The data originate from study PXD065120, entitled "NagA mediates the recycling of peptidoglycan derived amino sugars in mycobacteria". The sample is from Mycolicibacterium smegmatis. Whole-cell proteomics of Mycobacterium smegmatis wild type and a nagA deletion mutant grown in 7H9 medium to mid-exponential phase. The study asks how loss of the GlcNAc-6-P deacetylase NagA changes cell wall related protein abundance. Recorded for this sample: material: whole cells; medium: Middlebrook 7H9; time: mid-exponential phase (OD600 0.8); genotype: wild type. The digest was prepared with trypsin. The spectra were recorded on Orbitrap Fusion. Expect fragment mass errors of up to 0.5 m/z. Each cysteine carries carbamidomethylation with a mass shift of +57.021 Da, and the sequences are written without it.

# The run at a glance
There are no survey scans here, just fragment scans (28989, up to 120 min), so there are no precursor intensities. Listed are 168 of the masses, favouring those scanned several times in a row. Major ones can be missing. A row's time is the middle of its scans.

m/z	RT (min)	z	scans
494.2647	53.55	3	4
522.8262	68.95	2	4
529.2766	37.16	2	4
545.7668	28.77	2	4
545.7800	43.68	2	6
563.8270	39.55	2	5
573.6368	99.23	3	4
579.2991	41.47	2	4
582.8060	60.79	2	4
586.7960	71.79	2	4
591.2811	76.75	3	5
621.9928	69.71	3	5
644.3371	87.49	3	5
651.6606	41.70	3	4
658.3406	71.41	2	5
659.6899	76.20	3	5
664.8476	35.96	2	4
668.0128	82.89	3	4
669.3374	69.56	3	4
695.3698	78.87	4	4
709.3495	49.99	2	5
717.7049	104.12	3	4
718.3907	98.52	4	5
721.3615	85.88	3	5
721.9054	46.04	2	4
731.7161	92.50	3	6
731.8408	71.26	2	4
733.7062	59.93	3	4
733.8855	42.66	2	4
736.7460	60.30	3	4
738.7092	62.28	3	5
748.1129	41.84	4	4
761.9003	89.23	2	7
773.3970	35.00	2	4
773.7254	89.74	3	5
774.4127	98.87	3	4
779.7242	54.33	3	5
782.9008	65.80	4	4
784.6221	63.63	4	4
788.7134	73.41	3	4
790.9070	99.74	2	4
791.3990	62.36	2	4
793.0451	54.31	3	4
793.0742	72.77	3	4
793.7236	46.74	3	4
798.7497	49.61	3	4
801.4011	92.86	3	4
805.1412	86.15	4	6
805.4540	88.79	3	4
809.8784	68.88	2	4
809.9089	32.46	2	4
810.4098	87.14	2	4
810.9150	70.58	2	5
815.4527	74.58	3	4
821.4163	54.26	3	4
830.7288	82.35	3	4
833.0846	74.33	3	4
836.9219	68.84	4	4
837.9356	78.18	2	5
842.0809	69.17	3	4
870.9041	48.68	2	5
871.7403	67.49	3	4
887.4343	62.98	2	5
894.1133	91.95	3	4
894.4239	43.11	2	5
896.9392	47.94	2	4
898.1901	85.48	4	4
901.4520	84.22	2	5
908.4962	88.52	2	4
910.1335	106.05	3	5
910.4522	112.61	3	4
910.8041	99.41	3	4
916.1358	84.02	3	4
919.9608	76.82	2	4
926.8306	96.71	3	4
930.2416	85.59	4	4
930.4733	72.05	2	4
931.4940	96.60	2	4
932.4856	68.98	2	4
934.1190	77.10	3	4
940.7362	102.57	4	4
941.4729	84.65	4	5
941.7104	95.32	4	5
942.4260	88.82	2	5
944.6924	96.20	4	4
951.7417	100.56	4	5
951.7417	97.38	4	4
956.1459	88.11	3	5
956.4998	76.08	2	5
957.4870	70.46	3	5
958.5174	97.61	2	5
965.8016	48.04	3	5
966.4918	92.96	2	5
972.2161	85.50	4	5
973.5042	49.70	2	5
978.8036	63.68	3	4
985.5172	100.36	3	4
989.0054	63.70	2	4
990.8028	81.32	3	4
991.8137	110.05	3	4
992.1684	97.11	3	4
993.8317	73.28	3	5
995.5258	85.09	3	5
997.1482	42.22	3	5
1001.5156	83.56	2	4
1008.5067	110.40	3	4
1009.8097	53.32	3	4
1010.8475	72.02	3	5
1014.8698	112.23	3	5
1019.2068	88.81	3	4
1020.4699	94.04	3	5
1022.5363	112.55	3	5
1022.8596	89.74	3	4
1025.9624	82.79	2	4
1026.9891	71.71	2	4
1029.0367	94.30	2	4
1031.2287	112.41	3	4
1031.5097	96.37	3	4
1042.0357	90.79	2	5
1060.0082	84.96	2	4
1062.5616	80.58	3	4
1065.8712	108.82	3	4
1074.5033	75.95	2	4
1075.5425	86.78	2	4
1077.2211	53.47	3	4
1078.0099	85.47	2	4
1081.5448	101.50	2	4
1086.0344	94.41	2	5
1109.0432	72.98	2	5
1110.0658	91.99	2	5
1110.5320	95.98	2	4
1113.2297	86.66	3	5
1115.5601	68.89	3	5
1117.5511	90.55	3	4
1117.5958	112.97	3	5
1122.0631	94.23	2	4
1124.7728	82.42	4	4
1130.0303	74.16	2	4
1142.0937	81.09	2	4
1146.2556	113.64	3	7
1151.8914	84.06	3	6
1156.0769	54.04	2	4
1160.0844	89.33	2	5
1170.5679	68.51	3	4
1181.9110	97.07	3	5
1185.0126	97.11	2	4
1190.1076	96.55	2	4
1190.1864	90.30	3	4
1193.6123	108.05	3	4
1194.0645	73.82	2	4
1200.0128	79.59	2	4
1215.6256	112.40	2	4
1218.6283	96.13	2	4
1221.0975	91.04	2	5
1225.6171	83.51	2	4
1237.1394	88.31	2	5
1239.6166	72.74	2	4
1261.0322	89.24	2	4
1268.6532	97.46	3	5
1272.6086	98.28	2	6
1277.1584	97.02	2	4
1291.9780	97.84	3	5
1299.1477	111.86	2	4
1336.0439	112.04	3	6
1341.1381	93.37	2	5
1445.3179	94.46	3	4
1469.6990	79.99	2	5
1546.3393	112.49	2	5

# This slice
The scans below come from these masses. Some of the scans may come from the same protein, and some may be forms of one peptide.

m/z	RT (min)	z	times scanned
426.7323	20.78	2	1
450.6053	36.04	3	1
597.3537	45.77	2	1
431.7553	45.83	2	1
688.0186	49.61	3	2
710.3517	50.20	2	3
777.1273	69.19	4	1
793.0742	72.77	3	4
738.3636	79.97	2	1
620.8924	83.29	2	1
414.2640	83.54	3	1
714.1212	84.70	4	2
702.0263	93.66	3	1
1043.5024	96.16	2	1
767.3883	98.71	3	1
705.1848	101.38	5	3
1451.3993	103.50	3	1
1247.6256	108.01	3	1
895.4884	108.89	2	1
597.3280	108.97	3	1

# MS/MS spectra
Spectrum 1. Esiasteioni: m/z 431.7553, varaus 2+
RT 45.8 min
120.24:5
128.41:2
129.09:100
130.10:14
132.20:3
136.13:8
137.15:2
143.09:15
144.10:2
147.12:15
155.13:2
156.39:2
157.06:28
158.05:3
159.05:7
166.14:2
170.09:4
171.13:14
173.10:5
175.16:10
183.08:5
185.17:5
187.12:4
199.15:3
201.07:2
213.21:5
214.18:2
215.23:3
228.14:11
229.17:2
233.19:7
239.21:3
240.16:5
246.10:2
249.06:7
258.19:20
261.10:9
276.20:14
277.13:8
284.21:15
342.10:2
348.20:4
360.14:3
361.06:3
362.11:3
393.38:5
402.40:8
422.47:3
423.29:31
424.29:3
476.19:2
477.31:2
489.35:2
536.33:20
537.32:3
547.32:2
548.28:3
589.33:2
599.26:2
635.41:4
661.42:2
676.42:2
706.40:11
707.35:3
Interpretation: GVAVIFEK (99%)
Protein: Ornithine carbamoyltransferase (argF, A0QYS8)
Annotated peaks:
120.24:5 [?]
128.41:2 [?]
129.09:100 [a2+]
130.10:14 [?]
132.20:3 [?]
136.13:8 [?]
137.15:2 [?]
143.09:15 [?]
144.10:2 [?]
147.12:15 [y1+]
155.13:2 [?]
156.39:2 [?]
157.06:28 [b2+]
158.05:3 [?]
159.05:7 [?]
166.14:2 [?]
170.09:4 [?]
171.13:14 [?]
173.10:5 [?]
175.16:10 [?]
183.08:5 [?]
185.17:5 [?]
187.12:4 [?]
199.15:3 [?]
201.07:2 [?]
213.21:5 [?]
214.18:2 [?]
215.23:3 [?]
228.14:11 [b3+]
229.17:2 [?]
233.19:7 [?]
239.21:3 [?]
240.16:5 [?]
246.10:2 [?]
249.06:7 [?]
258.19:20 [y2-H2O+]
261.10:9 [?]
276.20:14 [y2+]
277.13:8 [?]
284.21:15 [?]
342.10:2 [?]
348.20:4 [?]
360.14:3 [?]
361.06:3 [?]
362.11:3 [?]
393.38:5 [?]
402.40:8 [?]
422.47:3 [?]
423.29:31 [?]
424.29:3 [?]
476.19:2 [?]
477.31:2 [?]
489.35:2 [?]
536.33:20 [y4+]
537.32:3 [y4+ 13C]
547.32:2 [?]
548.28:3 [?]
589.33:2 [?]
599.26:2 [?]
635.41:4 [y5+]
661.42:2 [?]
676.42:2 [?]
706.40:11 [y6+]
707.35:3 [y6+ 13C]

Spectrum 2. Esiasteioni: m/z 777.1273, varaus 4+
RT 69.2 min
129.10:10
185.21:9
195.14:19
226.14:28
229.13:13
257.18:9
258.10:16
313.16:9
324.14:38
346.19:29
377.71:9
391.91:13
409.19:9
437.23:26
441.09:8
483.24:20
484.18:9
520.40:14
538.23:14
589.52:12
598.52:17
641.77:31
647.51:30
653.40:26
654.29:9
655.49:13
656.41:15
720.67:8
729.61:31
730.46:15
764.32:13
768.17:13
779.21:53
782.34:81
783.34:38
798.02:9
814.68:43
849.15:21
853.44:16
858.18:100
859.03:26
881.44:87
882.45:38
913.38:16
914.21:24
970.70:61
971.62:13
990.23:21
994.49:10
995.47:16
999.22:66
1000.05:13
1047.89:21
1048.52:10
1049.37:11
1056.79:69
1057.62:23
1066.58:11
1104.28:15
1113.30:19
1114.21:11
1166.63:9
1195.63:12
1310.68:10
Interpretation: GHEITDEVIDGPQSAVFDEAENRLHAQK (99%)
Protein: Ornithine carbamoyltransferase (argF, A0QYS8)
Annotated peaks:
129.10:10 [y1-H2O+]
185.21:9 [?]
195.14:19 [b2+]
226.14:28 [?]
229.13:13 [?]
257.18:9 [y2-H2O+]
258.10:16 [?]
313.16:9 [?]
324.14:38 [b3+]
346.19:29 [y3+]
377.71:9 [?]
391.91:13 [b7++]
409.19:9 [a4+]
437.23:26 [b4+]
441.09:8 [?]
483.24:20 [y4+]
484.18:9 [?]
520.40:14 [?]
538.23:14 [b5+]
589.52:12 [?]
598.52:17 [y10++]
641.77:31 [?]
647.51:30 [y17+++]
653.40:26 [b6+]
654.29:9 [b6+ 13C]
655.49:13 [?]
656.41:15 [?]
720.67:8 [?]
729.61:31 [y12++]
730.46:15 [?]
764.32:13 [b7-H2O+]
768.17:13 [?]
779.21:53 [y13++]
782.34:81 [b7+]
783.34:38 [b7+ 13C]
798.02:9 [?]
814.68:43 [y14++]
849.15:21 [?]
853.44:16 [a8+]
858.18:100 [y15++]
859.03:26 [?]
881.44:87 [b8+]
882.45:38 [b8+ 13C]
913.38:16 [?]
914.21:24 [?]
970.70:61 [y17++]
971.62:13 [?]
990.23:21 [?]
994.49:10 [b9+]
995.47:16 [y8+]
999.22:66 [y18++]
1000.05:13 [?]
1047.89:21 [?]
1048.52:10 [?]
1049.37:11 [?]
1056.79:69 [y19++]
1057.62:23 [?]
1066.58:11 [y9+]
1104.28:15 [?]
1113.30:19 [y20++]
1114.21:11 [?]
1166.63:9 [b11+]
1195.63:12 [y10+]
1310.68:10 [y11+]

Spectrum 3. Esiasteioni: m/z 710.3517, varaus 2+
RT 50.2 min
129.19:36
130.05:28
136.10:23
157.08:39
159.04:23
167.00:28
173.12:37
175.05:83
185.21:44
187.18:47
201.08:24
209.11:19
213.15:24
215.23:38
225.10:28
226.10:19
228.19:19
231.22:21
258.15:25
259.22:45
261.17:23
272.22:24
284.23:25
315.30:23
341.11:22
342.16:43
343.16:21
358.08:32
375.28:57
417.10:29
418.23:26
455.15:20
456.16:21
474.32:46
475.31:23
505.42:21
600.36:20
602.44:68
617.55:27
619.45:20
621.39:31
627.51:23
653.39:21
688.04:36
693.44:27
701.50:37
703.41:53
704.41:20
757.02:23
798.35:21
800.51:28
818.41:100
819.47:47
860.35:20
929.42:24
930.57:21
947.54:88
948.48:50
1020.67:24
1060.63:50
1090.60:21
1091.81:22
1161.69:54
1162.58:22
Interpretation: EETLEDTGAVLSR (99%)
Protein: Ornithine carbamoyltransferase (argF, A0QYS8)
Annotated peaks:
129.19:36 [?]
130.05:28 [?]
136.10:23 [?]
157.08:39 [y1-H2O+]
159.04:23 [?]
167.00:28 [?]
173.12:37 [?]
175.05:83 [y1+]
185.21:44 [?]
187.18:47 [?]
201.08:24 [?]
209.11:19 [?]
213.15:24 [?]
215.23:38 [?]
225.10:28 [?]
226.10:19 [?]
228.19:19 [?]
231.22:21 [a2+]
258.15:25 [?]
259.22:45 [b2+]
261.17:23 [?]
272.22:24 [?]
284.23:25 [?]
315.30:23 [?]
341.11:22 [?]
342.16:43 [b3-H2O+]
343.16:21 [?]
358.08:32 [?]
375.28:57 [y3+]
417.10:29 [?]
418.23:26 [?]
455.15:20 [?]
456.16:21 [?]
474.32:46 [y4+]
475.31:23 [?]
505.42:21 [?]
600.36:20 [?]
602.44:68 [y6+]
617.55:27 [?]
619.45:20 [?]
621.39:31 [?]
627.51:23 [?]
653.39:21 [?]
688.04:36 [?]
693.44:27 [?]
701.50:37 [parent-H2O++]
703.41:53 [y7+]
704.41:20 [y7+ 13C]
757.02:23 [?]
798.35:21 [?]
800.51:28 [?]
818.41:100 [y8+ or b7+]
819.47:47 [?]
860.35:20 [?]
929.42:24 [?]
930.57:21 [?]
947.54:88 [y9+]
948.48:50 [y9+ 13C]
1020.67:24 [?]
1060.63:50 [y10+]
1090.60:21 [?]
1091.81:22 [?]
1161.69:54 [y11+]
1162.58:22 [y11+ 13C]

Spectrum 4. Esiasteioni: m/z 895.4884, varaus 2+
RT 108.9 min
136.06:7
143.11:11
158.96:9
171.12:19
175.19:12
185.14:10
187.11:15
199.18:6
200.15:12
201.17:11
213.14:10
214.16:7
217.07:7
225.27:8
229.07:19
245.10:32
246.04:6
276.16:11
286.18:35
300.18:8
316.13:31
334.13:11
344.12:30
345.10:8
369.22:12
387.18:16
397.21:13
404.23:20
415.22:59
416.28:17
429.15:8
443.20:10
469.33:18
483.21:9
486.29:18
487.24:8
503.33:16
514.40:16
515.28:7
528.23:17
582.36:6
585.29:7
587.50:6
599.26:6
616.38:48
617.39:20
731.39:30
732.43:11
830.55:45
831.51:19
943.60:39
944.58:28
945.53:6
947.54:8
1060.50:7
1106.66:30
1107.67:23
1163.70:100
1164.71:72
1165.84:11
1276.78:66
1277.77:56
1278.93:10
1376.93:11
Interpretation: VADEVLGYIVDIVGATR (99%)
Protein: ATPase family protein associated with various cellular activities (AAA) (MSMEG_6219, A0R5K0)
Annotated peaks:
136.06:7 [immonium Y]
143.11:11 [a2+]
158.96:9 [?]
171.12:19 [b2+]
175.19:12 [y1+]
185.14:10 [?]
187.11:15 [?]
199.18:6 [?]
200.15:12 [?]
201.17:11 [?]
213.14:10 [?]
214.16:7 [?]
217.07:7 [?]
225.27:8 [?]
229.07:19 [?]
245.10:32 [?]
246.04:6 [?]
276.16:11 [y2+]
286.18:35 [b3+]
300.18:8 [?]
316.13:31 [?]
334.13:11 [?]
344.12:30 [?]
345.10:8 [?]
369.22:12 [?]
387.18:16 [a4+]
397.21:13 [b4-H2O+]
404.23:20 [y4+]
415.22:59 [b4+]
416.28:17 [b4+ 13C]
429.15:8 [?]
443.20:10 [?]
469.33:18 [?]
483.21:9 [?]
486.29:18 [a5+ or y5-NH3+]
487.24:8 [?]
503.33:16 [y5+]
514.40:16 [b5+]
515.28:7 [b5+ 13C]
528.23:17 [?]
582.36:6 [y11++]
585.29:7 [?]
587.50:6 [?]
599.26:6 [?]
616.38:48 [y6+]
617.39:20 [y6+ 13C]
731.39:30 [y7+]
732.43:11 [y7+ 13C]
830.55:45 [y8+]
831.51:19 [y8+ 13C]
943.60:39 [y9+]
944.58:28 [y9+ 13C]
945.53:6 [?]
947.54:8 [?]
1060.50:7 [?]
1106.66:30 [y10+]
1107.67:23 [y10+ 13C]
1163.70:100 [y11+]
1164.71:72 [y11+ 13C]
1165.84:11 [?]
1276.78:66 [y12+]
1277.77:56 [y12+ 13C]
1278.93:10 [?]
1376.93:11 [?]

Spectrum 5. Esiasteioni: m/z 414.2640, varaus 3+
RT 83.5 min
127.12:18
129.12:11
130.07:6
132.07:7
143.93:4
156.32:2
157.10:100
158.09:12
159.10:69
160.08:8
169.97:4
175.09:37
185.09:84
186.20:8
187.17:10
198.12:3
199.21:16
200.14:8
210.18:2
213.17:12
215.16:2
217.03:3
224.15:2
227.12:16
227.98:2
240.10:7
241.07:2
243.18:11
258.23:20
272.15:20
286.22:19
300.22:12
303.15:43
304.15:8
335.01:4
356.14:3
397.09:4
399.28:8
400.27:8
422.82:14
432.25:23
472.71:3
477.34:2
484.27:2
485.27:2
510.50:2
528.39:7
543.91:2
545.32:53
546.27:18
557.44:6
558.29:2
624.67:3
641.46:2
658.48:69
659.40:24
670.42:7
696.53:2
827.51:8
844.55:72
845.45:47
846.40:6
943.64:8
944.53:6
Interpretation: ALLVWLLEKR (99%)
Protein: Ornithine carbamoyltransferase (argF, A0QYS8)
Annotated peaks:
127.12:18 [?]
129.12:11 [?]
130.07:6 [?]
132.07:7 [?]
143.93:4 [?]
156.32:2 [?]
157.10:100 [a2+ or y1-H2O+]
158.09:12 [?]
159.10:69 [immonium W]
160.08:8 [?]
169.97:4 [?]
175.09:37 [y1+]
185.09:84 [b2+]
186.20:8 [?]
187.17:10 [?]
198.12:3 [?]
199.21:16 [b4++]
200.14:8 [?]
210.18:2 [?]
213.17:12 [?]
215.16:2 [?]
217.03:3 [?]
224.15:2 [?]
227.12:16 [?]
227.98:2 [?]
240.10:7 [?]
241.07:2 [?]
243.18:11 [?]
258.23:20 [?]
272.15:20 [?]
286.22:19 [y2-NH3+]
300.22:12 [?]
303.15:43 [y2+]
304.15:8 [?]
335.01:4 [?]
356.14:3 [?]
397.09:4 [?]
399.28:8 [?]
400.27:8 [?]
422.82:14 [y6++]
432.25:23 [y3+]
472.71:3 [?]
477.34:2 [?]
484.27:2 [?]
485.27:2 [?]
510.50:2 [?]
528.39:7 [y4-NH3+]
543.91:2 [?]
545.32:53 [y4+]
546.27:18 [y4+ 13C]
557.44:6 [?]
558.29:2 [?]
624.67:3 [?]
641.46:2 [?]
658.48:69 [y5+]
659.40:24 [y5+ 13C]
670.42:7 [?]
696.53:2 [b6+]
827.51:8 [y6-NH3+]
844.55:72 [y6+]
845.45:47 [y6+ 13C]
846.40:6 [?]
943.64:8 [y7+]
944.53:6 [y7+ 13C]

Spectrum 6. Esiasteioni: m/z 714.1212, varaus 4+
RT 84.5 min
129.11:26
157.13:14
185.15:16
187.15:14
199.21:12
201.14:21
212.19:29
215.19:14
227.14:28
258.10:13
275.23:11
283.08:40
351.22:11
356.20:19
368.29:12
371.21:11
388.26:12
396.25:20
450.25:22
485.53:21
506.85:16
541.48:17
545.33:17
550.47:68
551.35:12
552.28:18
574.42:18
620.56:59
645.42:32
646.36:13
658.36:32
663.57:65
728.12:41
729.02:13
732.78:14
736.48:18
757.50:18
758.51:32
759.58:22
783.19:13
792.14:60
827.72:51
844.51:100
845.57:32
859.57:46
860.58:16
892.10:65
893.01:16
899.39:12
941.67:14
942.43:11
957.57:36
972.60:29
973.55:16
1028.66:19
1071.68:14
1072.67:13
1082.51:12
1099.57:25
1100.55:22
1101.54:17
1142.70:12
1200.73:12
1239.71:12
Interpretation: HFLRDDDLSPEEQAEVLTLAADLKK (99%)
Protein: Ornithine carbamoyltransferase (argF, A0QYS8)
Annotated peaks:
129.11:26 [y1-H2O+]
157.13:14 [?]
185.15:16 [?]
187.15:14 [?]
199.21:12 [?]
201.14:21 [?]
212.19:29 [?]
215.19:14 [?]
227.14:28 [?]
258.10:13 [?]
275.23:11 [y2+]
283.08:40 [?]
351.22:11 [?]
356.20:19 [?]
368.29:12 [?]
371.21:11 [?]
388.26:12 [y3+]
396.25:20 [?]
450.25:22 [b7++]
485.53:21 [?]
506.85:16 [b8++]
541.48:17 [?]
545.33:17 [?]
550.47:68 [b9++]
551.35:12 [?]
552.28:18 [b14+++]
574.42:18 [y5+]
620.56:59 [?]
645.42:32 [y6+]
646.36:13 [y6+ 13C]
658.36:32 [?]
663.57:65 [b11++]
728.12:41 [b12++]
729.02:13 [?]
732.78:14 [?]
736.48:18 [?]
757.50:18 [?]
758.51:32 [y7+]
759.58:22 [?]
783.19:13 [?]
792.14:60 [b13++]
827.72:51 [b14++]
844.51:100 [?]
845.57:32 [?]
859.57:46 [y8+]
860.58:16 [y8+ 13C]
892.10:65 [b15++]
893.01:16 [?]
899.39:12 [b7+]
941.67:14 [b16++]
942.43:11 [?]
957.57:36 [?]
972.60:29 [y9+]
973.55:16 [y9+ 13C]
1028.66:19 [?]
1071.68:14 [y10+]
1072.67:13 [?]
1082.51:12 [b9-NH3+]
1099.57:25 [b9+]
1100.55:22 [b9+ 13C]
1101.54:17 [?]
1142.70:12 [?]
1200.73:12 [y11+]
1239.71:12 [?]

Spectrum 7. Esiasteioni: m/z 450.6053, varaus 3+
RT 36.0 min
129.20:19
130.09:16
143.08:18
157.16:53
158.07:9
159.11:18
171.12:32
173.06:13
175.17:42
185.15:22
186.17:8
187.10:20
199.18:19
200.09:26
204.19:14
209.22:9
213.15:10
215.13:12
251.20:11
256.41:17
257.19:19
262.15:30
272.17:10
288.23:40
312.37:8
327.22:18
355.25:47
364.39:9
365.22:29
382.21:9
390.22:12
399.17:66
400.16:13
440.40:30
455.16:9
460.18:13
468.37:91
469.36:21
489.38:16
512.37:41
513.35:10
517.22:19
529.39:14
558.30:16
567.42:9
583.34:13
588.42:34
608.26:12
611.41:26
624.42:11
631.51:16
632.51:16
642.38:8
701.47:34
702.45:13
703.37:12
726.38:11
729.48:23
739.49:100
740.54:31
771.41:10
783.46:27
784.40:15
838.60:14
Interpretation: RVVIVGDVLHSR (99%)
Protein: Aspartate carbamoyltransferase catalytic subunit (pyrB, A0QWS1)
Annotated peaks:
129.20:19 [a1+]
130.09:16 [?]
143.08:18 [?]
157.16:53 [y1-H2O+]
158.07:9 [?]
159.11:18 [?]
171.12:32 [?]
173.06:13 [?]
175.17:42 [y1+]
185.15:22 [?]
186.17:8 [?]
187.10:20 [?]
199.18:19 [?]
200.09:26 [?]
204.19:14 [?]
209.22:9 [?]
213.15:10 [?]
215.13:12 [?]
251.20:11 [?]
256.41:17 [?]
257.19:19 [?]
262.15:30 [y2+]
272.17:10 [?]
288.23:40 [?]
312.37:8 [?]
327.22:18 [?]
355.25:47 [b3+]
364.39:9 [?]
365.22:29 [?]
382.21:9 [y3-NH3+]
390.22:12 [?]
399.17:66 [y3+]
400.16:13 [y3+ 13C]
440.40:30 [a4+]
455.16:9 [?]
460.18:13 [?]
468.37:91 [b4+]
469.36:21 [b4+ 13C]
489.38:16 [?]
512.37:41 [y4+]
513.35:10 [y4+ 13C]
517.22:19 [?]
529.39:14 [?]
558.30:16 [?]
567.42:9 [b5+]
583.34:13 [?]
588.42:34 [b11++]
608.26:12 [?]
611.41:26 [y5+]
624.42:11 [b6+]
631.51:16 [?]
632.51:16 [?]
642.38:8 [?]
701.47:34 [?]
702.45:13 [?]
703.37:12 [?]
726.38:11 [y6+]
729.48:23 [?]
739.49:100 [b7+]
740.54:31 [b7+ 13C]
771.41:10 [?]
783.46:27 [y7+]
784.40:15 [y7+ 13C]
838.60:14 [b8+]

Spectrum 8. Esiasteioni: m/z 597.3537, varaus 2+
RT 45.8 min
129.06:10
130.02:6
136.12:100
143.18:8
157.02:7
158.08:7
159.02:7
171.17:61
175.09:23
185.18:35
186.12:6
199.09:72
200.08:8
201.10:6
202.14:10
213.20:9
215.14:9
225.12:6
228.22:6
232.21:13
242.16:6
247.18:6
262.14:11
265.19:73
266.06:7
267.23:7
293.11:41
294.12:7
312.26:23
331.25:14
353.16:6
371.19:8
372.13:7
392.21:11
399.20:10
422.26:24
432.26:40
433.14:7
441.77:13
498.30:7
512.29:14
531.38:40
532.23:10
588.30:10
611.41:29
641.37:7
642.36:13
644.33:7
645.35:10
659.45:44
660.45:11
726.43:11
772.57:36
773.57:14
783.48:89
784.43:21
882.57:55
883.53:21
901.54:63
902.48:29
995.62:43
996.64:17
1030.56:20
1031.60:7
Compared with scan 7, the neutral mass is about 156.10 Da lighter. Shared peaks include that scan's y1+, y2+, y3+, y4+, y5+, y6+ and y7+. Shifted by that mass: scan 7's b3+ to 199.09 (b2+ here), b4+ to 312.26 (b3+ here).
Interpretation: VVIVGDVLHSR (99%)
Protein: Aspartate carbamoyltransferase catalytic subunit (pyrB, A0QWS1)
Annotated peaks:
129.06:10 [?]
130.02:6 [?]
136.12:100 [?]
143.18:8 [?]
157.02:7 [?]
158.08:7 [?]
159.02:7 [?]
171.17:61 [a2+]
175.09:23 [y1+]
185.18:35 [?]
186.12:6 [?]
199.09:72 [b2+]
200.08:8 [?]
201.10:6 [?]
202.14:10 [?]
213.20:9 [?]
215.14:9 [?]
225.12:6 [?]
228.22:6 [?]
232.21:13 [?]
242.16:6 [?]
247.18:6 [?]
262.14:11 [y2+]
265.19:73 [?]
266.06:7 [?]
267.23:7 [?]
293.11:41 [?]
294.12:7 [?]
312.26:23 [b3+]
331.25:14 [?]
353.16:6 [?]
371.19:8 [?]
372.13:7 [?]
392.21:11 [y7++]
399.20:10 [y3+]
422.26:24 [?]
432.26:40 [?]
433.14:7 [?]
441.77:13 [y8++]
498.30:7 [y9++]
512.29:14 [y4+]
531.38:40 [?]
532.23:10 [?]
588.30:10 [parent-H2O++]
611.41:29 [y5+]
641.37:7 [?]
642.36:13 [?]
644.33:7 [?]
645.35:10 [?]
659.45:44 [?]
660.45:11 [?]
726.43:11 [y6+]
772.57:36 [?]
773.57:14 [?]
783.48:89 [y7+]
784.43:21 [y7+ 13C]
882.57:55 [y8+]
883.53:21 [y8+ 13C]
901.54:63 [?]
902.48:29 [?]
995.62:43 [y9+]
996.64:17 [y9+ 13C]
1030.56:20 [?]
1031.60:7 [?]

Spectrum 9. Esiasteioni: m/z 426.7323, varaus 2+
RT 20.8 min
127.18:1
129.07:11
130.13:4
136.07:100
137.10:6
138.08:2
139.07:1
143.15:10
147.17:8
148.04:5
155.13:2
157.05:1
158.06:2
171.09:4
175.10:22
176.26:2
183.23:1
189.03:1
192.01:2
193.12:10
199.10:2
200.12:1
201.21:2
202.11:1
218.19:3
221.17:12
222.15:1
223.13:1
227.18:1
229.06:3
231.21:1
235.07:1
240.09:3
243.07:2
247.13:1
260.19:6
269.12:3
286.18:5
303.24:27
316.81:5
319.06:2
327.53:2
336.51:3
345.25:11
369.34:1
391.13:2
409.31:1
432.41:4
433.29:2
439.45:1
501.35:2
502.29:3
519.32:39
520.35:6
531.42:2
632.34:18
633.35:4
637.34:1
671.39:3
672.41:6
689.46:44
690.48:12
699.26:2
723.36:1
Interpretation: YGLSEKR (99%)
Protein: Aspartate carbamoyltransferase catalytic subunit (pyrB, A0QWS1)
Annotated peaks:
127.18:1 [?]
129.07:11 [?]
130.13:4 [?]
136.07:100 [?]
137.10:6 [?]
138.08:2 [?]
139.07:1 [?]
143.15:10 [?]
147.17:8 [?]
148.04:5 [?]
155.13:2 [?]
157.05:1 [?]
158.06:2 [?]
171.09:4 [?]
175.10:22 [y1+]
176.26:2 [?]
183.23:1 [?]
189.03:1 [?]
192.01:2 [?]
193.12:10 [a2+]
199.10:2 [?]
200.12:1 [?]
201.21:2 [?]
202.11:1 [?]
218.19:3 [?]
221.17:12 [b2+]
222.15:1 [?]
223.13:1 [?]
227.18:1 [?]
229.06:3 [?]
231.21:1 [?]
235.07:1 [?]
240.09:3 [?]
243.07:2 [?]
247.13:1 [?]
260.19:6 [y4++]
269.12:3 [?]
286.18:5 [y2-NH3+]
303.24:27 [y2+]
316.81:5 [y5++]
319.06:2 [?]
327.53:2 [?]
336.51:3 [?]
345.25:11 [y6++]
369.34:1 [?]
391.13:2 [?]
409.31:1 [?]
432.41:4 [y3+]
433.29:2 [?]
439.45:1 [?]
501.35:2 [y4-H2O+]
502.29:3 [y4-NH3+]
519.32:39 [y4+]
520.35:6 [y4+ 13C]
531.42:2 [?]
632.34:18 [y5+]
633.35:4 [y5+ 13C]
637.34:1 [?]
671.39:3 [y6-H2O+]
672.41:6 [y6-NH3+]
689.46:44 [y6+]
690.48:12 [y6+ 13C]
699.26:2 [?]
723.36:1 [?]

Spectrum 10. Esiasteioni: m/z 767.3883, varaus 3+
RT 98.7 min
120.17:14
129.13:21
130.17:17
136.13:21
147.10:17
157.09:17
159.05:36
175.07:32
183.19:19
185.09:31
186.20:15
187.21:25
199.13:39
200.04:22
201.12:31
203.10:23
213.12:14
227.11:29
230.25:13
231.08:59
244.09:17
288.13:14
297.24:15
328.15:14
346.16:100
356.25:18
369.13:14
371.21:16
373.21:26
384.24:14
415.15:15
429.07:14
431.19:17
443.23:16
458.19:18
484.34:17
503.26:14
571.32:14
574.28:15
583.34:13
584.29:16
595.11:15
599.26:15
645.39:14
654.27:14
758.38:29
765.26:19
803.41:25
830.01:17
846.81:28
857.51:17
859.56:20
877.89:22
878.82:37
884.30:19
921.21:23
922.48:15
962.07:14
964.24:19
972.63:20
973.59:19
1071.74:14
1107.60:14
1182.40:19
Relative to scan 6, this peptide measures about 553.31 Da lighter. Shared peaks include that scan's y5+, y6+, y7+, y8+, y9+ and y10+. Shifted by that mass: that scan's b7+ to 346.16 (b3+ here).
Interpretation: DDDLSPEEQAEVLTLAADLKK (99%)
Protein: Ornithine carbamoyltransferase (argF, A0QYS8)
Annotated peaks:
120.17:14 [?]
129.13:21 [y1-H2O+]
130.17:17 [?]
136.13:21 [?]
147.10:17 [y1+]
157.09:17 [?]
159.05:36 [?]
175.07:32 [?]
183.19:19 [?]
185.09:31 [?]
186.20:15 [?]
187.21:25 [?]
199.13:39 [?]
200.04:22 [?]
201.12:31 [?]
203.10:23 [a2+]
213.12:14 [b2-H2O+]
227.11:29 [?]
230.25:13 [?]
231.08:59 [b2+]
244.09:17 [?]
288.13:14 [?]
297.24:15 [?]
328.15:14 [b3-H2O+]
346.16:100 [b3+]
356.25:18 [?]
369.13:14 [?]
371.21:16 [?]
373.21:26 [?]
384.24:14 [?]
415.15:15 [?]
429.07:14 [?]
431.19:17 [a4+]
443.23:16 [?]
458.19:18 [?]
484.34:17 [?]
503.26:14 [y4+]
571.32:14 [?]
574.28:15 [y5+]
583.34:13 [?]
584.29:16 [?]
595.11:15 [?]
599.26:15 [?]
645.39:14 [y6+]
654.27:14 [?]
758.38:29 [y7+]
765.26:19 [y14++]
803.41:25 [?]
830.01:17 [?]
846.81:28 [?]
857.51:17 [?]
859.56:20 [y8+]
877.89:22 [y16++]
878.82:37 [?]
884.30:19 [?]
921.21:23 [?]
922.48:15 [?]
962.07:14 [?]
964.24:19 [?]
972.63:20 [y9+]
973.59:19 [?]
1071.74:14 [y10+]
1107.60:14 [?]
1182.40:19 [?]

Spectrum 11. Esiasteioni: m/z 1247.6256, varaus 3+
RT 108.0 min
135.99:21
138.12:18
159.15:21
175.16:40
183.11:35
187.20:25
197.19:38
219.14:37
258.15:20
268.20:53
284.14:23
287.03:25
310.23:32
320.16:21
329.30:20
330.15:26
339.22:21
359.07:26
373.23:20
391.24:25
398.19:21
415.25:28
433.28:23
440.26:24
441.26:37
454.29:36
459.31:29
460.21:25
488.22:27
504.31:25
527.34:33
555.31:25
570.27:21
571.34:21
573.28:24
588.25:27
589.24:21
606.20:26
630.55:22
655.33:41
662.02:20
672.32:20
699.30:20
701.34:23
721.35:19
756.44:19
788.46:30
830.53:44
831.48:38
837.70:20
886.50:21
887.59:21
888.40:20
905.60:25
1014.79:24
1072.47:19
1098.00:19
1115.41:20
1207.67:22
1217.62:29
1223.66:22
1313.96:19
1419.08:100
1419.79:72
Interpretation: LTAM[+15.9949]ASGASVPIVNALSDEFHPCQVLADLQTLAER (90%)
Protein: Ornithine carbamoyltransferase (argF, A0QYS8)
Annotated peaks:
135.99:21 [?]
138.12:18 [?]
159.15:21 [?]
175.16:40 [y1+]
183.11:35 [?]
187.20:25 [a2+]
197.19:38 [b2-H2O+]
219.14:37 [?]
258.15:20 [a3+]
268.20:53 [b3-H2O+]
284.14:23 [?]
287.03:25 [?]
310.23:32 [?]
320.16:21 [?]
329.30:20 [?]
330.15:26 [?]
339.22:21 [?]
359.07:26 [?]
373.23:20 [?]
391.24:25 [?]
398.19:21 [?]
415.25:28 [b4-H2O+]
433.28:23 [b4+]
440.26:24 [?]
441.26:37 [?]
454.29:36 [?]
459.31:29 [?]
460.21:25 [?]
488.22:27 [y4+]
504.31:25 [b5+]
527.34:33 [?]
555.31:25 [?]
570.27:21 [?]
571.34:21 [?]
573.28:24 [b6-H2O+]
588.25:27 [?]
589.24:21 [?]
606.20:26 [?]
630.55:22 [?]
655.33:41 [?]
662.02:20 [?]
672.32:20 [?]
699.30:20 [?]
701.34:23 [b8-H2O+]
721.35:19 [?]
756.44:19 [?]
788.46:30 [b9-H2O+]
830.53:44 [y7+]
831.48:38 [?]
837.70:20 [?]
886.50:21 [?]
887.59:21 [b10-H2O+]
888.40:20 [?]
905.60:25 [b10+]
1014.79:24 [?]
1072.47:19 [?]
1098.00:19 [?]
1115.41:20 [y19++ or b12+]
1207.67:22 [?]
1217.62:29 [?]
1223.66:22 [?]
1313.96:19 [y23++]
1419.08:100 [y25++]
1419.79:72 [?]

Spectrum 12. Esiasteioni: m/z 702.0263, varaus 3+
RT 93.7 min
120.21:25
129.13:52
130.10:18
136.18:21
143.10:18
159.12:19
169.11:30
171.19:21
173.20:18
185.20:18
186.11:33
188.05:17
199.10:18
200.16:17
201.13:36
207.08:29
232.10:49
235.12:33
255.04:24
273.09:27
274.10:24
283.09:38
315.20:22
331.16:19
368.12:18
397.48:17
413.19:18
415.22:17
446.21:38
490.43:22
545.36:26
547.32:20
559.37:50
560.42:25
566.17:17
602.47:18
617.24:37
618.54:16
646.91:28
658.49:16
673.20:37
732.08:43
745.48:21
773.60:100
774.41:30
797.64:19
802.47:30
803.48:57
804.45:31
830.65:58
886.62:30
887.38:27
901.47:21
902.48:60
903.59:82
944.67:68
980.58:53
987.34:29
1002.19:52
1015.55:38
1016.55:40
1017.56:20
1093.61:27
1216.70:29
Interpretation: FSFEMGIAQLGGHAIVVDGR (99%)
Protein: Ornithine carbamoyltransferase (argF, A0QYS8)
Annotated peaks:
120.21:25 [immonium F]
129.13:52 [?]
130.10:18 [?]
136.18:21 [?]
143.10:18 [?]
159.12:19 [?]
169.11:30 [?]
171.19:21 [?]
173.20:18 [?]
185.20:18 [?]
186.11:33 [?]
188.05:17 [?]
199.10:18 [?]
200.16:17 [?]
201.13:36 [?]
207.08:29 [a2+]
232.10:49 [y2+]
235.12:33 [b2+]
255.04:24 [?]
273.09:27 [y5++]
274.10:24 [?]
283.09:38 [?]
315.20:22 [?]
331.16:19 [?]
368.12:18 [?]
397.48:17 [?]
413.19:18 [?]
415.22:17 [?]
446.21:38 [y4+]
490.43:22 [?]
545.36:26 [y5+]
547.32:20 [y11++]
559.37:50 [?]
560.42:25 [?]
566.17:17 [?]
602.47:18 [y12-H2O++]
617.24:37 [?]
618.54:16 [?]
646.91:28 [y13++]
658.49:16 [y6+]
673.20:37 [?]
732.08:43 [y15++]
745.48:21 [?]
773.60:100 [?]
774.41:30 [?]
797.64:19 [y16++]
802.47:30 [?]
803.48:57 [?]
804.45:31 [?]
830.65:58 [?]
886.62:30 [?]
887.38:27 [?]
901.47:21 [?]
902.48:60 [?]
903.59:82 [?]
944.67:68 [?]
980.58:53 [y10+]
987.34:29 [?]
1002.19:52 [?]
1015.55:38 [?]
1016.55:40 [?]
1017.56:20 [?]
1093.61:27 [y11+]
1216.70:29 [?]

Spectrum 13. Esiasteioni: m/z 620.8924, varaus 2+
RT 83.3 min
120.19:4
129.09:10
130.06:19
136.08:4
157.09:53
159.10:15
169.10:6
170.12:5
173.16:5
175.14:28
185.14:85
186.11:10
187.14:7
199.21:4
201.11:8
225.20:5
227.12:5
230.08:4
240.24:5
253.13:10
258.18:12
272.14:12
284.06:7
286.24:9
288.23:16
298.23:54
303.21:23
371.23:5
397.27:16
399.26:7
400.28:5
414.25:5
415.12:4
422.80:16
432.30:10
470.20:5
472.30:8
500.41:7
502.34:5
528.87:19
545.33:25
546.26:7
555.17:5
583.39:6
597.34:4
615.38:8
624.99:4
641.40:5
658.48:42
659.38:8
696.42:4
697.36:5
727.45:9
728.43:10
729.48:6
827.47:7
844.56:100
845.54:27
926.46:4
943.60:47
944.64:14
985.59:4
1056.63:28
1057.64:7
Same neutral mass as scan 5, at another charge and at about the same time. Shared peaks include scan 5's y1+, y2+, y3+, y4+, y5+, y6+, y6++ and y7+.
Interpretation: ALLVWLLEKR (99%)
Protein: Ornithine carbamoyltransferase (argF, A0QYS8)
Annotated peaks:
120.19:4 [?]
129.09:10 [?]
130.06:19 [?]
136.08:4 [?]
157.09:53 [a2+ or y1-H2O+]
159.10:15 [immonium W]
169.10:6 [?]
170.12:5 [?]
173.16:5 [?]
175.14:28 [y1+]
185.14:85 [b2+]
186.11:10 [?]
187.14:7 [?]
199.21:4 [?]
201.11:8 [?]
225.20:5 [?]
227.12:5 [?]
230.08:4 [?]
240.24:5 [?]
253.13:10 [?]
258.18:12 [?]
272.14:12 [?]
284.06:7 [?]
286.24:9 [y2-NH3+]
288.23:16 [?]
298.23:54 [b3+]
303.21:23 [y2+]
371.23:5 [?]
397.27:16 [b4+]
399.26:7 [?]
400.28:5 [?]
414.25:5 [y3-H2O+]
415.12:4 [?]
422.80:16 [y6++]
432.30:10 [y3+]
470.20:5 [?]
472.30:8 [y7++]
500.41:7 [?]
502.34:5 [?]
528.87:19 [y8++]
545.33:25 [y4+]
546.26:7 [y4+ 13C]
555.17:5 [?]
583.39:6 [b5+]
597.34:4 [?]
615.38:8 [?]
624.99:4 [?]
641.40:5 [y5-NH3+]
658.48:42 [y5+]
659.38:8 [y5+ 13C]
696.42:4 [b6+]
697.36:5 [?]
727.45:9 [?]
728.43:10 [?]
729.48:6 [?]
827.47:7 [y6-NH3+]
844.56:100 [y6+]
845.54:27 [y6+ 13C]
926.46:4 [y7-NH3+]
943.60:47 [y7+]
944.64:14 [y7+ 13C]
985.59:4 [?]
1056.63:28 [y8+]
1057.64:7 [y8+ 13C]

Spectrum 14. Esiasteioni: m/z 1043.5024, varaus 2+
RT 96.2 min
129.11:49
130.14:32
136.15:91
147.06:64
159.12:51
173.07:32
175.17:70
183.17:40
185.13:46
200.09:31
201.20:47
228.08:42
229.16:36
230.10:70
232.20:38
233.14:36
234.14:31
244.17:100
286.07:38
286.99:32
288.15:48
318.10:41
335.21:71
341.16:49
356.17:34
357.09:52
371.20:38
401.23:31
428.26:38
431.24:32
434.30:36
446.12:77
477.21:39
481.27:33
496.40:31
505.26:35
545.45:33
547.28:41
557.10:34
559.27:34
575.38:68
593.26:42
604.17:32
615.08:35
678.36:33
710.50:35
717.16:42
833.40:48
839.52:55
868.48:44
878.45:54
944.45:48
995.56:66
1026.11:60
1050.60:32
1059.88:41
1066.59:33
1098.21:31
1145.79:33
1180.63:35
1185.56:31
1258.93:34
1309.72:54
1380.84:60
Interpretation: SDDGAFLAENAGVEYLVTSK (99%)
Protein: Protein kinase (MSMEI_6424, I7FNL3)
Annotated peaks:
129.11:49 [y1-H2O+]
130.14:32 [?]
136.15:91 [immonium Y]
147.06:64 [y1+]
159.12:51 [?]
173.07:32 [?]
175.17:70 [a2+]
183.17:40 [?]
185.13:46 [b2-H2O+]
200.09:31 [?]
201.20:47 [?]
228.08:42 [?]
229.16:36 [?]
230.10:70 [?]
232.20:38 [?]
233.14:36 [?]
234.14:31 [?]
244.17:100 [?]
286.07:38 [?]
286.99:32 [?]
288.15:48 [?]
318.10:41 [b3+]
335.21:71 [y3+]
341.16:49 [?]
356.17:34 [?]
357.09:52 [b4-H2O+]
371.20:38 [?]
401.23:31 [?]
428.26:38 [?]
431.24:32 [?]
434.30:36 [y4+]
446.12:77 [b5+]
477.21:39 [?]
481.27:33 [?]
496.40:31 [?]
505.26:35 [?]
545.45:33 [?]
547.28:41 [y5+]
557.10:34 [?]
559.27:34 [?]
575.38:68 [?]
593.26:42 [b6+]
604.17:32 [?]
615.08:35 [?]
678.36:33 [?]
710.50:35 [y6+]
717.16:42 [?]
833.40:48 [?]
839.52:55 [y7+]
868.48:44 [?]
878.45:54 [?]
944.45:48 [?]
995.56:66 [y9+]
1026.11:60 [?]
1050.60:32 [?]
1059.88:41 [?]
1066.59:33 [y10+]
1098.21:31 [?]
1145.79:33 [?]
1180.63:35 [y11+]
1185.56:31 [?]
1258.93:34 [?]
1309.72:54 [y12+]
1380.84:60 [y13+]

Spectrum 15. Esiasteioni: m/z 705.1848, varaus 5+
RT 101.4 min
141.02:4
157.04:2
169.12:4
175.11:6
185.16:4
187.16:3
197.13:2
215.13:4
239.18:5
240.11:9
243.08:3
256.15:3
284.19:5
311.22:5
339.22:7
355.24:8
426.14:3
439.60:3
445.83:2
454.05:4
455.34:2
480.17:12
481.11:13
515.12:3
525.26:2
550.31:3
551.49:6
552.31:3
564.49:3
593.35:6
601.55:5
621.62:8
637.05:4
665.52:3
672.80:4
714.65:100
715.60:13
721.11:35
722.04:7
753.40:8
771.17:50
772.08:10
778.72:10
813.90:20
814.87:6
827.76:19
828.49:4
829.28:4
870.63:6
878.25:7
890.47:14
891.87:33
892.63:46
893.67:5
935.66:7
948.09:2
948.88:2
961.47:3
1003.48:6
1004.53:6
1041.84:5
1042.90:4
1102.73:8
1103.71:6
Interpretation: VRPFRPFQVNADLLELADPAAVVLHCLPAHR (99%)
Protein: Ornithine carbamoyltransferase (argF, A0QYS8)
Annotated peaks:
141.02:4 [?]
157.04:2 [?]
169.12:4 [?]
175.11:6 [y1+]
185.16:4 [?]
187.16:3 [?]
197.13:2 [?]
215.13:4 [?]
239.18:5 [b2-NH3+]
240.11:9 [?]
243.08:3 [?]
256.15:3 [b2+]
284.19:5 [?]
311.22:5 [?]
339.22:7 [?]
355.24:8 [?]
426.14:3 [?]
439.60:3 [?]
445.83:2 [?]
454.05:4 [?]
455.34:2 [?]
480.17:12 [y4+]
481.11:13 [?]
515.12:3 [?]
525.26:2 [?]
550.31:3 [?]
551.49:6 [?]
552.31:3 [?]
564.49:3 [?]
593.35:6 [y5+]
601.55:5 [?]
621.62:8 [b10++]
637.05:4 [?]
665.52:3 [?]
672.80:4 [?]
714.65:100 [b12++]
715.60:13 [?]
721.11:35 [y13++]
722.04:7 [?]
753.40:8 [?]
771.17:50 [b13++]
772.08:10 [?]
778.72:10 [y14++]
813.90:20 [y15++]
814.87:6 [?]
827.76:19 [b14++]
828.49:4 [?]
829.28:4 [?]
870.63:6 [y16++]
878.25:7 [?]
890.47:14 [y7+]
891.87:33 [b15++]
892.63:46 [?]
893.67:5 [?]
935.66:7 [?]
948.09:2 [?]
948.88:2 [?]
961.47:3 [?]
1003.48:6 [y8+]
1004.53:6 [?]
1041.84:5 [?]
1042.90:4 [?]
1102.73:8 [y9+]
1103.71:6 [y9+ 13C]

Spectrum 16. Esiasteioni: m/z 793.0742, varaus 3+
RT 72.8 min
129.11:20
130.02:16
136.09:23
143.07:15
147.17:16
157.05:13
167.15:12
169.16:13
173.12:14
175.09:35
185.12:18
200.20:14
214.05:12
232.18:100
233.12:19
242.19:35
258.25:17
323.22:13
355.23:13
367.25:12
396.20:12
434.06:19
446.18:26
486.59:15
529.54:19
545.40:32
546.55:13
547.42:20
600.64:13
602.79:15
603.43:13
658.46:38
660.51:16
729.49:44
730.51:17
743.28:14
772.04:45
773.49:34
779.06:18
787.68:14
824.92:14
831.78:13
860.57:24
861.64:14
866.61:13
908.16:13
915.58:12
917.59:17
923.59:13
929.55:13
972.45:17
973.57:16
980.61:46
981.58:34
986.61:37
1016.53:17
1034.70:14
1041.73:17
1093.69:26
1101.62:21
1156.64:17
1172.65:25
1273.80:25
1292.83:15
Against scan 12, the neutral mass is about 273.14 Da heavier. Shared peaks include that scan's y2+, y4+, y5+, y6+, y10+, y11+ and y11++.
Interpretation: TRFSFEM[+15.9949]GIAQLGGHAIVVDGR (99%)
Protein: Ornithine carbamoyltransferase (argF, A0QYS8)
Annotated peaks:
129.11:20 [?]
130.02:16 [?]
136.09:23 [?]
143.07:15 [?]
147.17:16 [?]
157.05:13 [?]
167.15:12 [?]
169.16:13 [?]
173.12:14 [?]
175.09:35 [y1+]
185.12:18 [?]
200.20:14 [?]
214.05:12 [?]
232.18:100 [y2+]
233.12:19 [?]
242.19:35 [?]
258.25:17 [b2+]
323.22:13 [?]
355.23:13 [?]
367.25:12 [?]
396.20:12 [?]
434.06:19 [?]
446.18:26 [y4+]
486.59:15 [?]
529.54:19 [?]
545.40:32 [y5+]
546.55:13 [y5+ 13C]
547.42:20 [y11++]
600.64:13 [?]
602.79:15 [?]
603.43:13 [?]
658.46:38 [y6+]
660.51:16 [?]
729.49:44 [y7+]
730.51:17 [y7+ 13C]
743.28:14 [?]
772.04:45 [?]
773.49:34 [?]
779.06:18 [?]
787.68:14 [?]
824.92:14 [b15++]
831.78:13 [?]
860.57:24 [b16++]
861.64:14 [?]
866.61:13 [y8+]
908.16:13 [b17-H2O++]
915.58:12 [b7+]
917.59:17 [?]
923.59:13 [y9+]
929.55:13 [?]
972.45:17 [b8+]
973.57:16 [?]
980.61:46 [y10+]
981.58:34 [y10+ 13C]
986.61:37 [?]
1016.53:17 [?]
1034.70:14 [?]
1041.73:17 [?]
1093.69:26 [y11+]
1101.62:21 [?]
1156.64:17 [b10+]
1172.65:25 [?]
1273.80:25 [?]
1292.83:15 [y13+]

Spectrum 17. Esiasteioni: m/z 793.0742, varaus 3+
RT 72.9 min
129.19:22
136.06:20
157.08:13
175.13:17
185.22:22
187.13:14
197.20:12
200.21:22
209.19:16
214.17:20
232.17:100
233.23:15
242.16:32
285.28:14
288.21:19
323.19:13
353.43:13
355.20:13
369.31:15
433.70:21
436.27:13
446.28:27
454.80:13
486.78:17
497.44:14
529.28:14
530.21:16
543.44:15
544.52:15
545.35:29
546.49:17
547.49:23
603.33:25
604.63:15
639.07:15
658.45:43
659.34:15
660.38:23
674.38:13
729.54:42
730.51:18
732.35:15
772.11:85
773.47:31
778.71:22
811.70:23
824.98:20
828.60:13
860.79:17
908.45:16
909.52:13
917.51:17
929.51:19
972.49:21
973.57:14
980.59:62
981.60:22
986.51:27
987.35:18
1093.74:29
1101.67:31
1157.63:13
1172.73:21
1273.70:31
The same precursor as scan 16 and at about the same time. The peaks in common include that scan's y1+, y2+, y4+, y5+, y6+, y7+, y10+ and y11++.
Interpretation: TRFSFEM[+15.9949]GIAQLGGHAIVVDGR (99%)
Protein: Ornithine carbamoyltransferase (argF, A0QYS8)
Annotated peaks:
129.19:22 [?]
136.06:20 [?]
157.08:13 [?]
175.13:17 [y1+]
185.22:22 [?]
187.13:14 [?]
197.20:12 [?]
200.21:22 [?]
209.19:16 [?]
214.17:20 [y2-H2O+]
232.17:100 [y2+]
233.23:15 [?]
242.16:32 [?]
285.28:14 [?]
288.21:19 [?]
323.19:13 [?]
353.43:13 [?]
355.20:13 [?]
369.31:15 [?]
433.70:21 [?]
436.27:13 [?]
446.28:27 [y4+]
454.80:13 [?]
486.78:17 [b8++]
497.44:14 [?]
529.28:14 [?]
530.21:16 [?]
543.44:15 [b9++]
544.52:15 [?]
545.35:29 [y5+]
546.49:17 [?]
547.49:23 [y11++]
603.33:25 [?]
604.63:15 [?]
639.07:15 [?]
658.45:43 [y6+]
659.34:15 [y6+ 13C]
660.38:23 [?]
674.38:13 [?]
729.54:42 [y7+]
730.51:18 [y7+ 13C]
732.35:15 [?]
772.11:85 [?]
773.47:31 [?]
778.71:22 [?]
811.70:23 [?]
824.98:20 [b15++]
828.60:13 [?]
860.79:17 [?]
908.45:16 [?]
909.52:13 [?]
917.51:17 [?]
929.51:19 [?]
972.49:21 [b8+]
973.57:14 [b8+ 13C]
980.59:62 [y10+]
981.60:22 [y10+ 13C]
986.51:27 [?]
987.35:18 [?]
1093.74:29 [?]
1101.67:31 [?]
1157.63:13 [?]
1172.73:21 [?]
1273.70:31 [?]

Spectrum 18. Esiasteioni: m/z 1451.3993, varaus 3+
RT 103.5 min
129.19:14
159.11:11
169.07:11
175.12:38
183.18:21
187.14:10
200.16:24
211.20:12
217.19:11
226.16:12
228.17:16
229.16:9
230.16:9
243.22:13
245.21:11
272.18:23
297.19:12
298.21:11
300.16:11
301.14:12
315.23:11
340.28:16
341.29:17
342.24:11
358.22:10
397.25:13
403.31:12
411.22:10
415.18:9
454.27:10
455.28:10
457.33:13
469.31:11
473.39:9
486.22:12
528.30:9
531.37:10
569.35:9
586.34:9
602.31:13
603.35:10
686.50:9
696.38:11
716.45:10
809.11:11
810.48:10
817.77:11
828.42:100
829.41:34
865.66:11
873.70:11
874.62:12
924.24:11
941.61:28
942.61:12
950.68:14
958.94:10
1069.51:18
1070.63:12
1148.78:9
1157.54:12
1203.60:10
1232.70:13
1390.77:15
Interpretation: QVSVDGQPRPLPDPFIVAATQNPIEYEGTYQLPEAQLDR (90%)
Protein: ATPase family protein associated with various cellular activities (AAA) (MSMEG_6219, A0R5K0)
Annotated peaks:
129.19:14 [?]
159.11:11 [?]
169.07:11 [?]
175.12:38 [y1+]
183.18:21 [?]
187.14:10 [?]
200.16:24 [a2+]
211.20:12 [?]
217.19:11 [?]
226.16:12 [?]
228.17:16 [b2+]
229.16:9 [?]
230.16:9 [?]
243.22:13 [?]
245.21:11 [?]
272.18:23 [y2-H2O+]
297.19:12 [b3-H2O+]
298.21:11 [?]
300.16:11 [?]
301.14:12 [?]
315.23:11 [b3+]
340.28:16 [?]
341.29:17 [?]
342.24:11 [?]
358.22:10 [?]
397.25:13 [b4-NH3+]
403.31:12 [y3+]
411.22:10 [?]
415.18:9 [?]
454.27:10 [?]
455.28:10 [?]
457.33:13 [?]
469.31:11 [?]
473.39:9 [?]
486.22:12 [?]
528.30:9 [?]
531.37:10 [y4+]
569.35:9 [?]
586.34:9 [b6+]
602.31:13 [y5+]
603.35:10 [?]
686.50:9 [?]
696.38:11 [b7-H2O+]
716.45:10 [?]
809.11:11 [?]
810.48:10 [?]
817.77:11 [?]
828.42:100 [y7+]
829.41:34 [y7+ 13C]
865.66:11 [?]
873.70:11 [?]
874.62:12 [?]
924.24:11 [?]
941.61:28 [y8+]
942.61:12 [y8+ 13C]
950.68:14 [?]
958.94:10 [b18++]
1069.51:18 [y9+]
1070.63:12 [y9+ 13C]
1148.78:9 [?]
1157.54:12 [?]
1203.60:10 [?]
1232.70:13 [y10+]
1390.77:15 [y12+]

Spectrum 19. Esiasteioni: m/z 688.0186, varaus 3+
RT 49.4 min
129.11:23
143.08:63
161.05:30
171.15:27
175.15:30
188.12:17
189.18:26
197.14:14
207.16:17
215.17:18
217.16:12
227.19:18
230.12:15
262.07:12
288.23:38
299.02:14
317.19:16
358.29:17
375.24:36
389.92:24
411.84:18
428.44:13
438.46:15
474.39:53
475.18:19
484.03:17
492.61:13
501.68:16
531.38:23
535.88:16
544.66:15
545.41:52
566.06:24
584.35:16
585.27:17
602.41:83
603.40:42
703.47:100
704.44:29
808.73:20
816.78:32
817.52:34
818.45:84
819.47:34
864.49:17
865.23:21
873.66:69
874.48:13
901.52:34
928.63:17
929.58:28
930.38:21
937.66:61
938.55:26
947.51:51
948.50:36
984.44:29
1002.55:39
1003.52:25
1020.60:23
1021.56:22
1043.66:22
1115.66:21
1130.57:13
Relative to scan 3, the neutral mass is about 642.35 Da heavier. Shared peaks include that scan's y1+, y3+, y4+, y6+, y7+ and y9+. Moved by the same mass: scan 3's b2+ to 901.52 (b8+ here).
Interpretation: STQLGREETLEDTGAVLSR (99%)
Protein: Ornithine carbamoyltransferase (argF, A0QYS8)
Annotated peaks:
129.11:23 [?]
143.08:63 [?]
161.05:30 [a2+]
171.15:27 [b2-H2O+]
175.15:30 [y1+]
188.12:17 [?]
189.18:26 [b2+]
197.14:14 [?]
207.16:17 [?]
215.17:18 [?]
217.16:12 [?]
227.19:18 [?]
230.12:15 [?]
262.07:12 [y2+]
288.23:38 [?]
299.02:14 [?]
317.19:16 [b3+]
358.29:17 [y3-NH3+]
375.24:36 [y3+]
389.92:24 [?]
411.84:18 [?]
428.44:13 [?]
438.46:15 [?]
474.39:53 [y4+]
475.18:19 [?]
484.03:17 [?]
492.61:13 [?]
501.68:16 [b9++]
531.38:23 [?]
535.88:16 [?]
544.66:15 [?]
545.41:52 [y5+]
566.06:24 [?]
584.35:16 [?]
585.27:17 [?]
602.41:83 [y6+]
603.40:42 [y6+ 13C]
703.47:100 [y7+]
704.44:29 [y7+ 13C]
808.73:20 [?]
816.78:32 [y15++]
817.52:34 [?]
818.45:84 [y8+]
819.47:34 [y8+ 13C]
864.49:17 [y16-H2O++]
865.23:21 [?]
873.66:69 [y16++]
874.48:13 [?]
901.52:34 [b8+]
928.63:17 [y17-H2O++]
929.58:28 [?]
930.38:21 [?]
937.66:61 [y17++]
938.55:26 [?]
947.51:51 [y9+]
948.50:36 [y9+ 13C]
984.44:29 [?]
1002.55:39 [b9+]
1003.52:25 [b9+ 13C]
1020.60:23 [?]
1021.56:22 [?]
1043.66:22 [?]
1115.66:21 [b10+]
1130.57:13 [?]

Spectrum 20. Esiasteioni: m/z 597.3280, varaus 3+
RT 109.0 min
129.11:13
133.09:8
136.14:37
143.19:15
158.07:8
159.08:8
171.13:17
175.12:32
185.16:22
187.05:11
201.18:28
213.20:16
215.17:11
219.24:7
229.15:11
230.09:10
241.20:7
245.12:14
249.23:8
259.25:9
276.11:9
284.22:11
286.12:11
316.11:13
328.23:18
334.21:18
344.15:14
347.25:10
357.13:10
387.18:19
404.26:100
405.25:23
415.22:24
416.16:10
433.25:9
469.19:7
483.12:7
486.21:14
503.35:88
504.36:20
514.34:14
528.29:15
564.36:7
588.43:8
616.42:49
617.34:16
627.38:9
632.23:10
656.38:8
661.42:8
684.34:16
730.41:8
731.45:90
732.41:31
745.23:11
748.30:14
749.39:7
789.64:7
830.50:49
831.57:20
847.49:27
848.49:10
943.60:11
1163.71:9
Same neutral mass as scan 4, at another charge and at about the same time. The peaks in common include that scan's y2+, y4+, y5+, y6+, y7+, y8+, y9+ and y11+.
Interpretation: VADEVLGYIVDIVGATR (99%)
Protein: ATPase family protein associated with various cellular activities (AAA) (MSMEG_6219, A0R5K0)
Annotated peaks:
129.11:13 [?]
133.09:8 [?]
136.14:37 [immonium Y]
143.19:15 [a2+]
158.07:8 [?]
159.08:8 [?]
171.13:17 [b2+]
175.12:32 [y1+]
185.16:22 [?]
187.05:11 [?]
201.18:28 [?]
213.20:16 [?]
215.17:11 [?]
219.24:7 [?]
229.15:11 [?]
230.09:10 [?]
241.20:7 [?]
245.12:14 [?]
249.23:8 [?]
259.25:9 [?]
276.11:9 [y2+]
284.22:11 [?]
286.12:11 [b3+]
316.11:13 [?]
328.23:18 [?]
334.21:18 [?]
344.15:14 [?]
347.25:10 [y3+]
357.13:10 [?]
387.18:19 [a4+ or y4-NH3+]
404.26:100 [y4+]
405.25:23 [y4+ 13C]
415.22:24 [b4+]
416.16:10 [?]
433.25:9 [?]
469.19:7 [?]
483.12:7 [?]
486.21:14 [y5-NH3+ or a5+]
503.35:88 [y5+]
504.36:20 [y5+ 13C]
514.34:14 [b5+]
528.29:15 [?]
564.36:7 [?]
588.43:8 [?]
616.42:49 [y6+]
617.34:16 [y6+ 13C]
627.38:9 [b6+]
632.23:10 [?]
656.38:8 [a7+]
661.42:8 [?]
684.34:16 [b7+]
730.41:8 [?]
731.45:90 [y7+]
732.41:31 [y7+ 13C]
745.23:11 [?]
748.30:14 [?]
749.39:7 [?]
789.64:7 [?]
830.50:49 [y8+]
831.57:20 [y8+ 13C]
847.49:27 [b8+]
848.49:10 [b8+ 13C]
943.60:11 [y9+]
1163.71:9 [y11+]

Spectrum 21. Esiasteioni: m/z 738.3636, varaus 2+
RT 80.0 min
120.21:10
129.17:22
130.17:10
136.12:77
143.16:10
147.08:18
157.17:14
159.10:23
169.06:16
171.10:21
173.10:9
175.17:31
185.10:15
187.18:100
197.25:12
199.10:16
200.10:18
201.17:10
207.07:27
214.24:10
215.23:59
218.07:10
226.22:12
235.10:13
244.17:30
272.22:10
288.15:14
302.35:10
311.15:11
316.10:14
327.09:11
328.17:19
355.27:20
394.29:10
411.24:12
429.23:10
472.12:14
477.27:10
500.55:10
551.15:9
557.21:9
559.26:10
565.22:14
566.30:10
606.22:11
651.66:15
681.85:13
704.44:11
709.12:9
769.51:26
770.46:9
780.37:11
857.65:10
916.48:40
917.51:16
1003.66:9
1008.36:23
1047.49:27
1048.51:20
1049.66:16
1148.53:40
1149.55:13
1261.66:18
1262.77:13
Interpretation: TIITMFYENSTR (99%)
Protein: Aspartate carbamoyltransferase catalytic subunit (pyrB, A0QWS1)
Annotated peaks:
120.21:10 [immonium F]
129.17:22 [?]
130.17:10 [?]
136.12:77 [immonium Y]
143.16:10 [?]
147.08:18 [?]
157.17:14 [y1-H2O+]
159.10:23 [?]
169.06:16 [?]
171.10:21 [?]
173.10:9 [?]
175.17:31 [y1+]
185.10:15 [?]
187.18:100 [a2+]
197.25:12 [b2-H2O+]
199.10:16 [?]
200.10:18 [?]
201.17:10 [?]
207.07:27 [?]
214.24:10 [?]
215.23:59 [b2+]
218.07:10 [?]
226.22:12 [?]
235.10:13 [?]
244.17:30 [?]
272.22:10 [?]
288.15:14 [?]
302.35:10 [?]
311.15:11 [?]
316.10:14 [?]
327.09:11 [?]
328.17:19 [b3+]
355.27:20 [?]
394.29:10 [?]
411.24:12 [b4-H2O+]
429.23:10 [b4+]
472.12:14 [?]
477.27:10 [y4+]
500.55:10 [?]
551.15:9 [?]
557.21:9 [?]
559.26:10 [?]
565.22:14 [?]
566.30:10 [?]
606.22:11 [y5+]
651.66:15 [?]
681.85:13 [?]
704.44:11 [?]
709.12:9 [?]
769.51:26 [y6+]
770.46:9 [y6+ 13C]
780.37:11 [?]
857.65:10 [?]
916.48:40 [y7+]
917.51:16 [y7+ 13C]
1003.66:9 [?]
1008.36:23 [?]
1047.49:27 [y8+]
1048.51:20 [y8+ 13C]
1049.66:16 [?]
1148.53:40 [y9+]
1149.55:13 [y9+ 13C]
1261.66:18 [y10+]
1262.77:13 [y10+ 13C]

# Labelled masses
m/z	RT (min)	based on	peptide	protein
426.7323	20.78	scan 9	YGLSEKR	pyrB
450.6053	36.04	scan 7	RVVIVGDVLHSR	pyrB
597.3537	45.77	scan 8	VVIVGDVLHSR	pyrB
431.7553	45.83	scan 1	GVAVIFEK	argF
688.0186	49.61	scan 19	STQLGREETLEDTGAVLSR	argF
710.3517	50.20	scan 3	EETLEDTGAVLSR	argF
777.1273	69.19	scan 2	GHEITDEVIDGPQSAVFDEAENRLHAQK	argF
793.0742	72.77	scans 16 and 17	TRFSFEM[+15.9949]GIAQLGGHAIVVDGR	argF
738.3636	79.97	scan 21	TIITMFYENSTR	pyrB
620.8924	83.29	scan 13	ALLVWLLEKR	argF
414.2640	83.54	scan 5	ALLVWLLEKR	argF
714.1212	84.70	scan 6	HFLRDDDLSPEEQAEVLTLAADLKK	argF
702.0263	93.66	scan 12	FSFEMGIAQLGGHAIVVDGR	argF
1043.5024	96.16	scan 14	SDDGAFLAENAGVEYLVTSK	Protein kinase (I7FNL3)
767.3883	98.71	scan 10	DDDLSPEEQAEVLTLAADLKK	argF
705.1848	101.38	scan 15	VRPFRPFQVNADLLELADPAAVVLHCLPAHR	argF
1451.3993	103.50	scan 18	QVSVDGQPRPLPDPFIVAATQNPIEYEGTYQLPEAQLDR	ATPase family protein associated with various cellular activities (AAA) (A0R5K0)
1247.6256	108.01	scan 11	LTAM[+15.9949]ASGASVPIVNALSDEFHPCQVLADLQTLAER	argF
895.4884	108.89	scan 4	VADEVLGYIVDIVGATR	ATPase family protein associated with various cellular activities (AAA) (A0R5K0)
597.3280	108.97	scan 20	VADEVLGYIVDIVGATR	ATPase family protein associated with various cellular activities (AAA) (A0R5K0)

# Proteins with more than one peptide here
- Scans 1, 2, 3, 5, 6, 10, 11, 12, 13, 15, 16, 17 and 19: 11 peptides of Ornithine carbamoyltransferase (argF, A0QYS8). These scans cover residues 4-28, 41-48, 53-93, 108-142 and 239-307 of its 307 residues.
- Scans 4, 18 and 20: 2 peptides of ATPase family protein associated with various cellular activities (AAA) (MSMEG_6219, A0R5K0). These scans cover residues 136-174 and 229-245 of its 323 residues.
- Scans 7, 8, 9 and 21: 4 peptides of Aspartate carbamoyltransferase catalytic subunit (pyrB, A0QWS1). These scans cover residues 46-57, 163-174 and 249-255 of its 318 residues.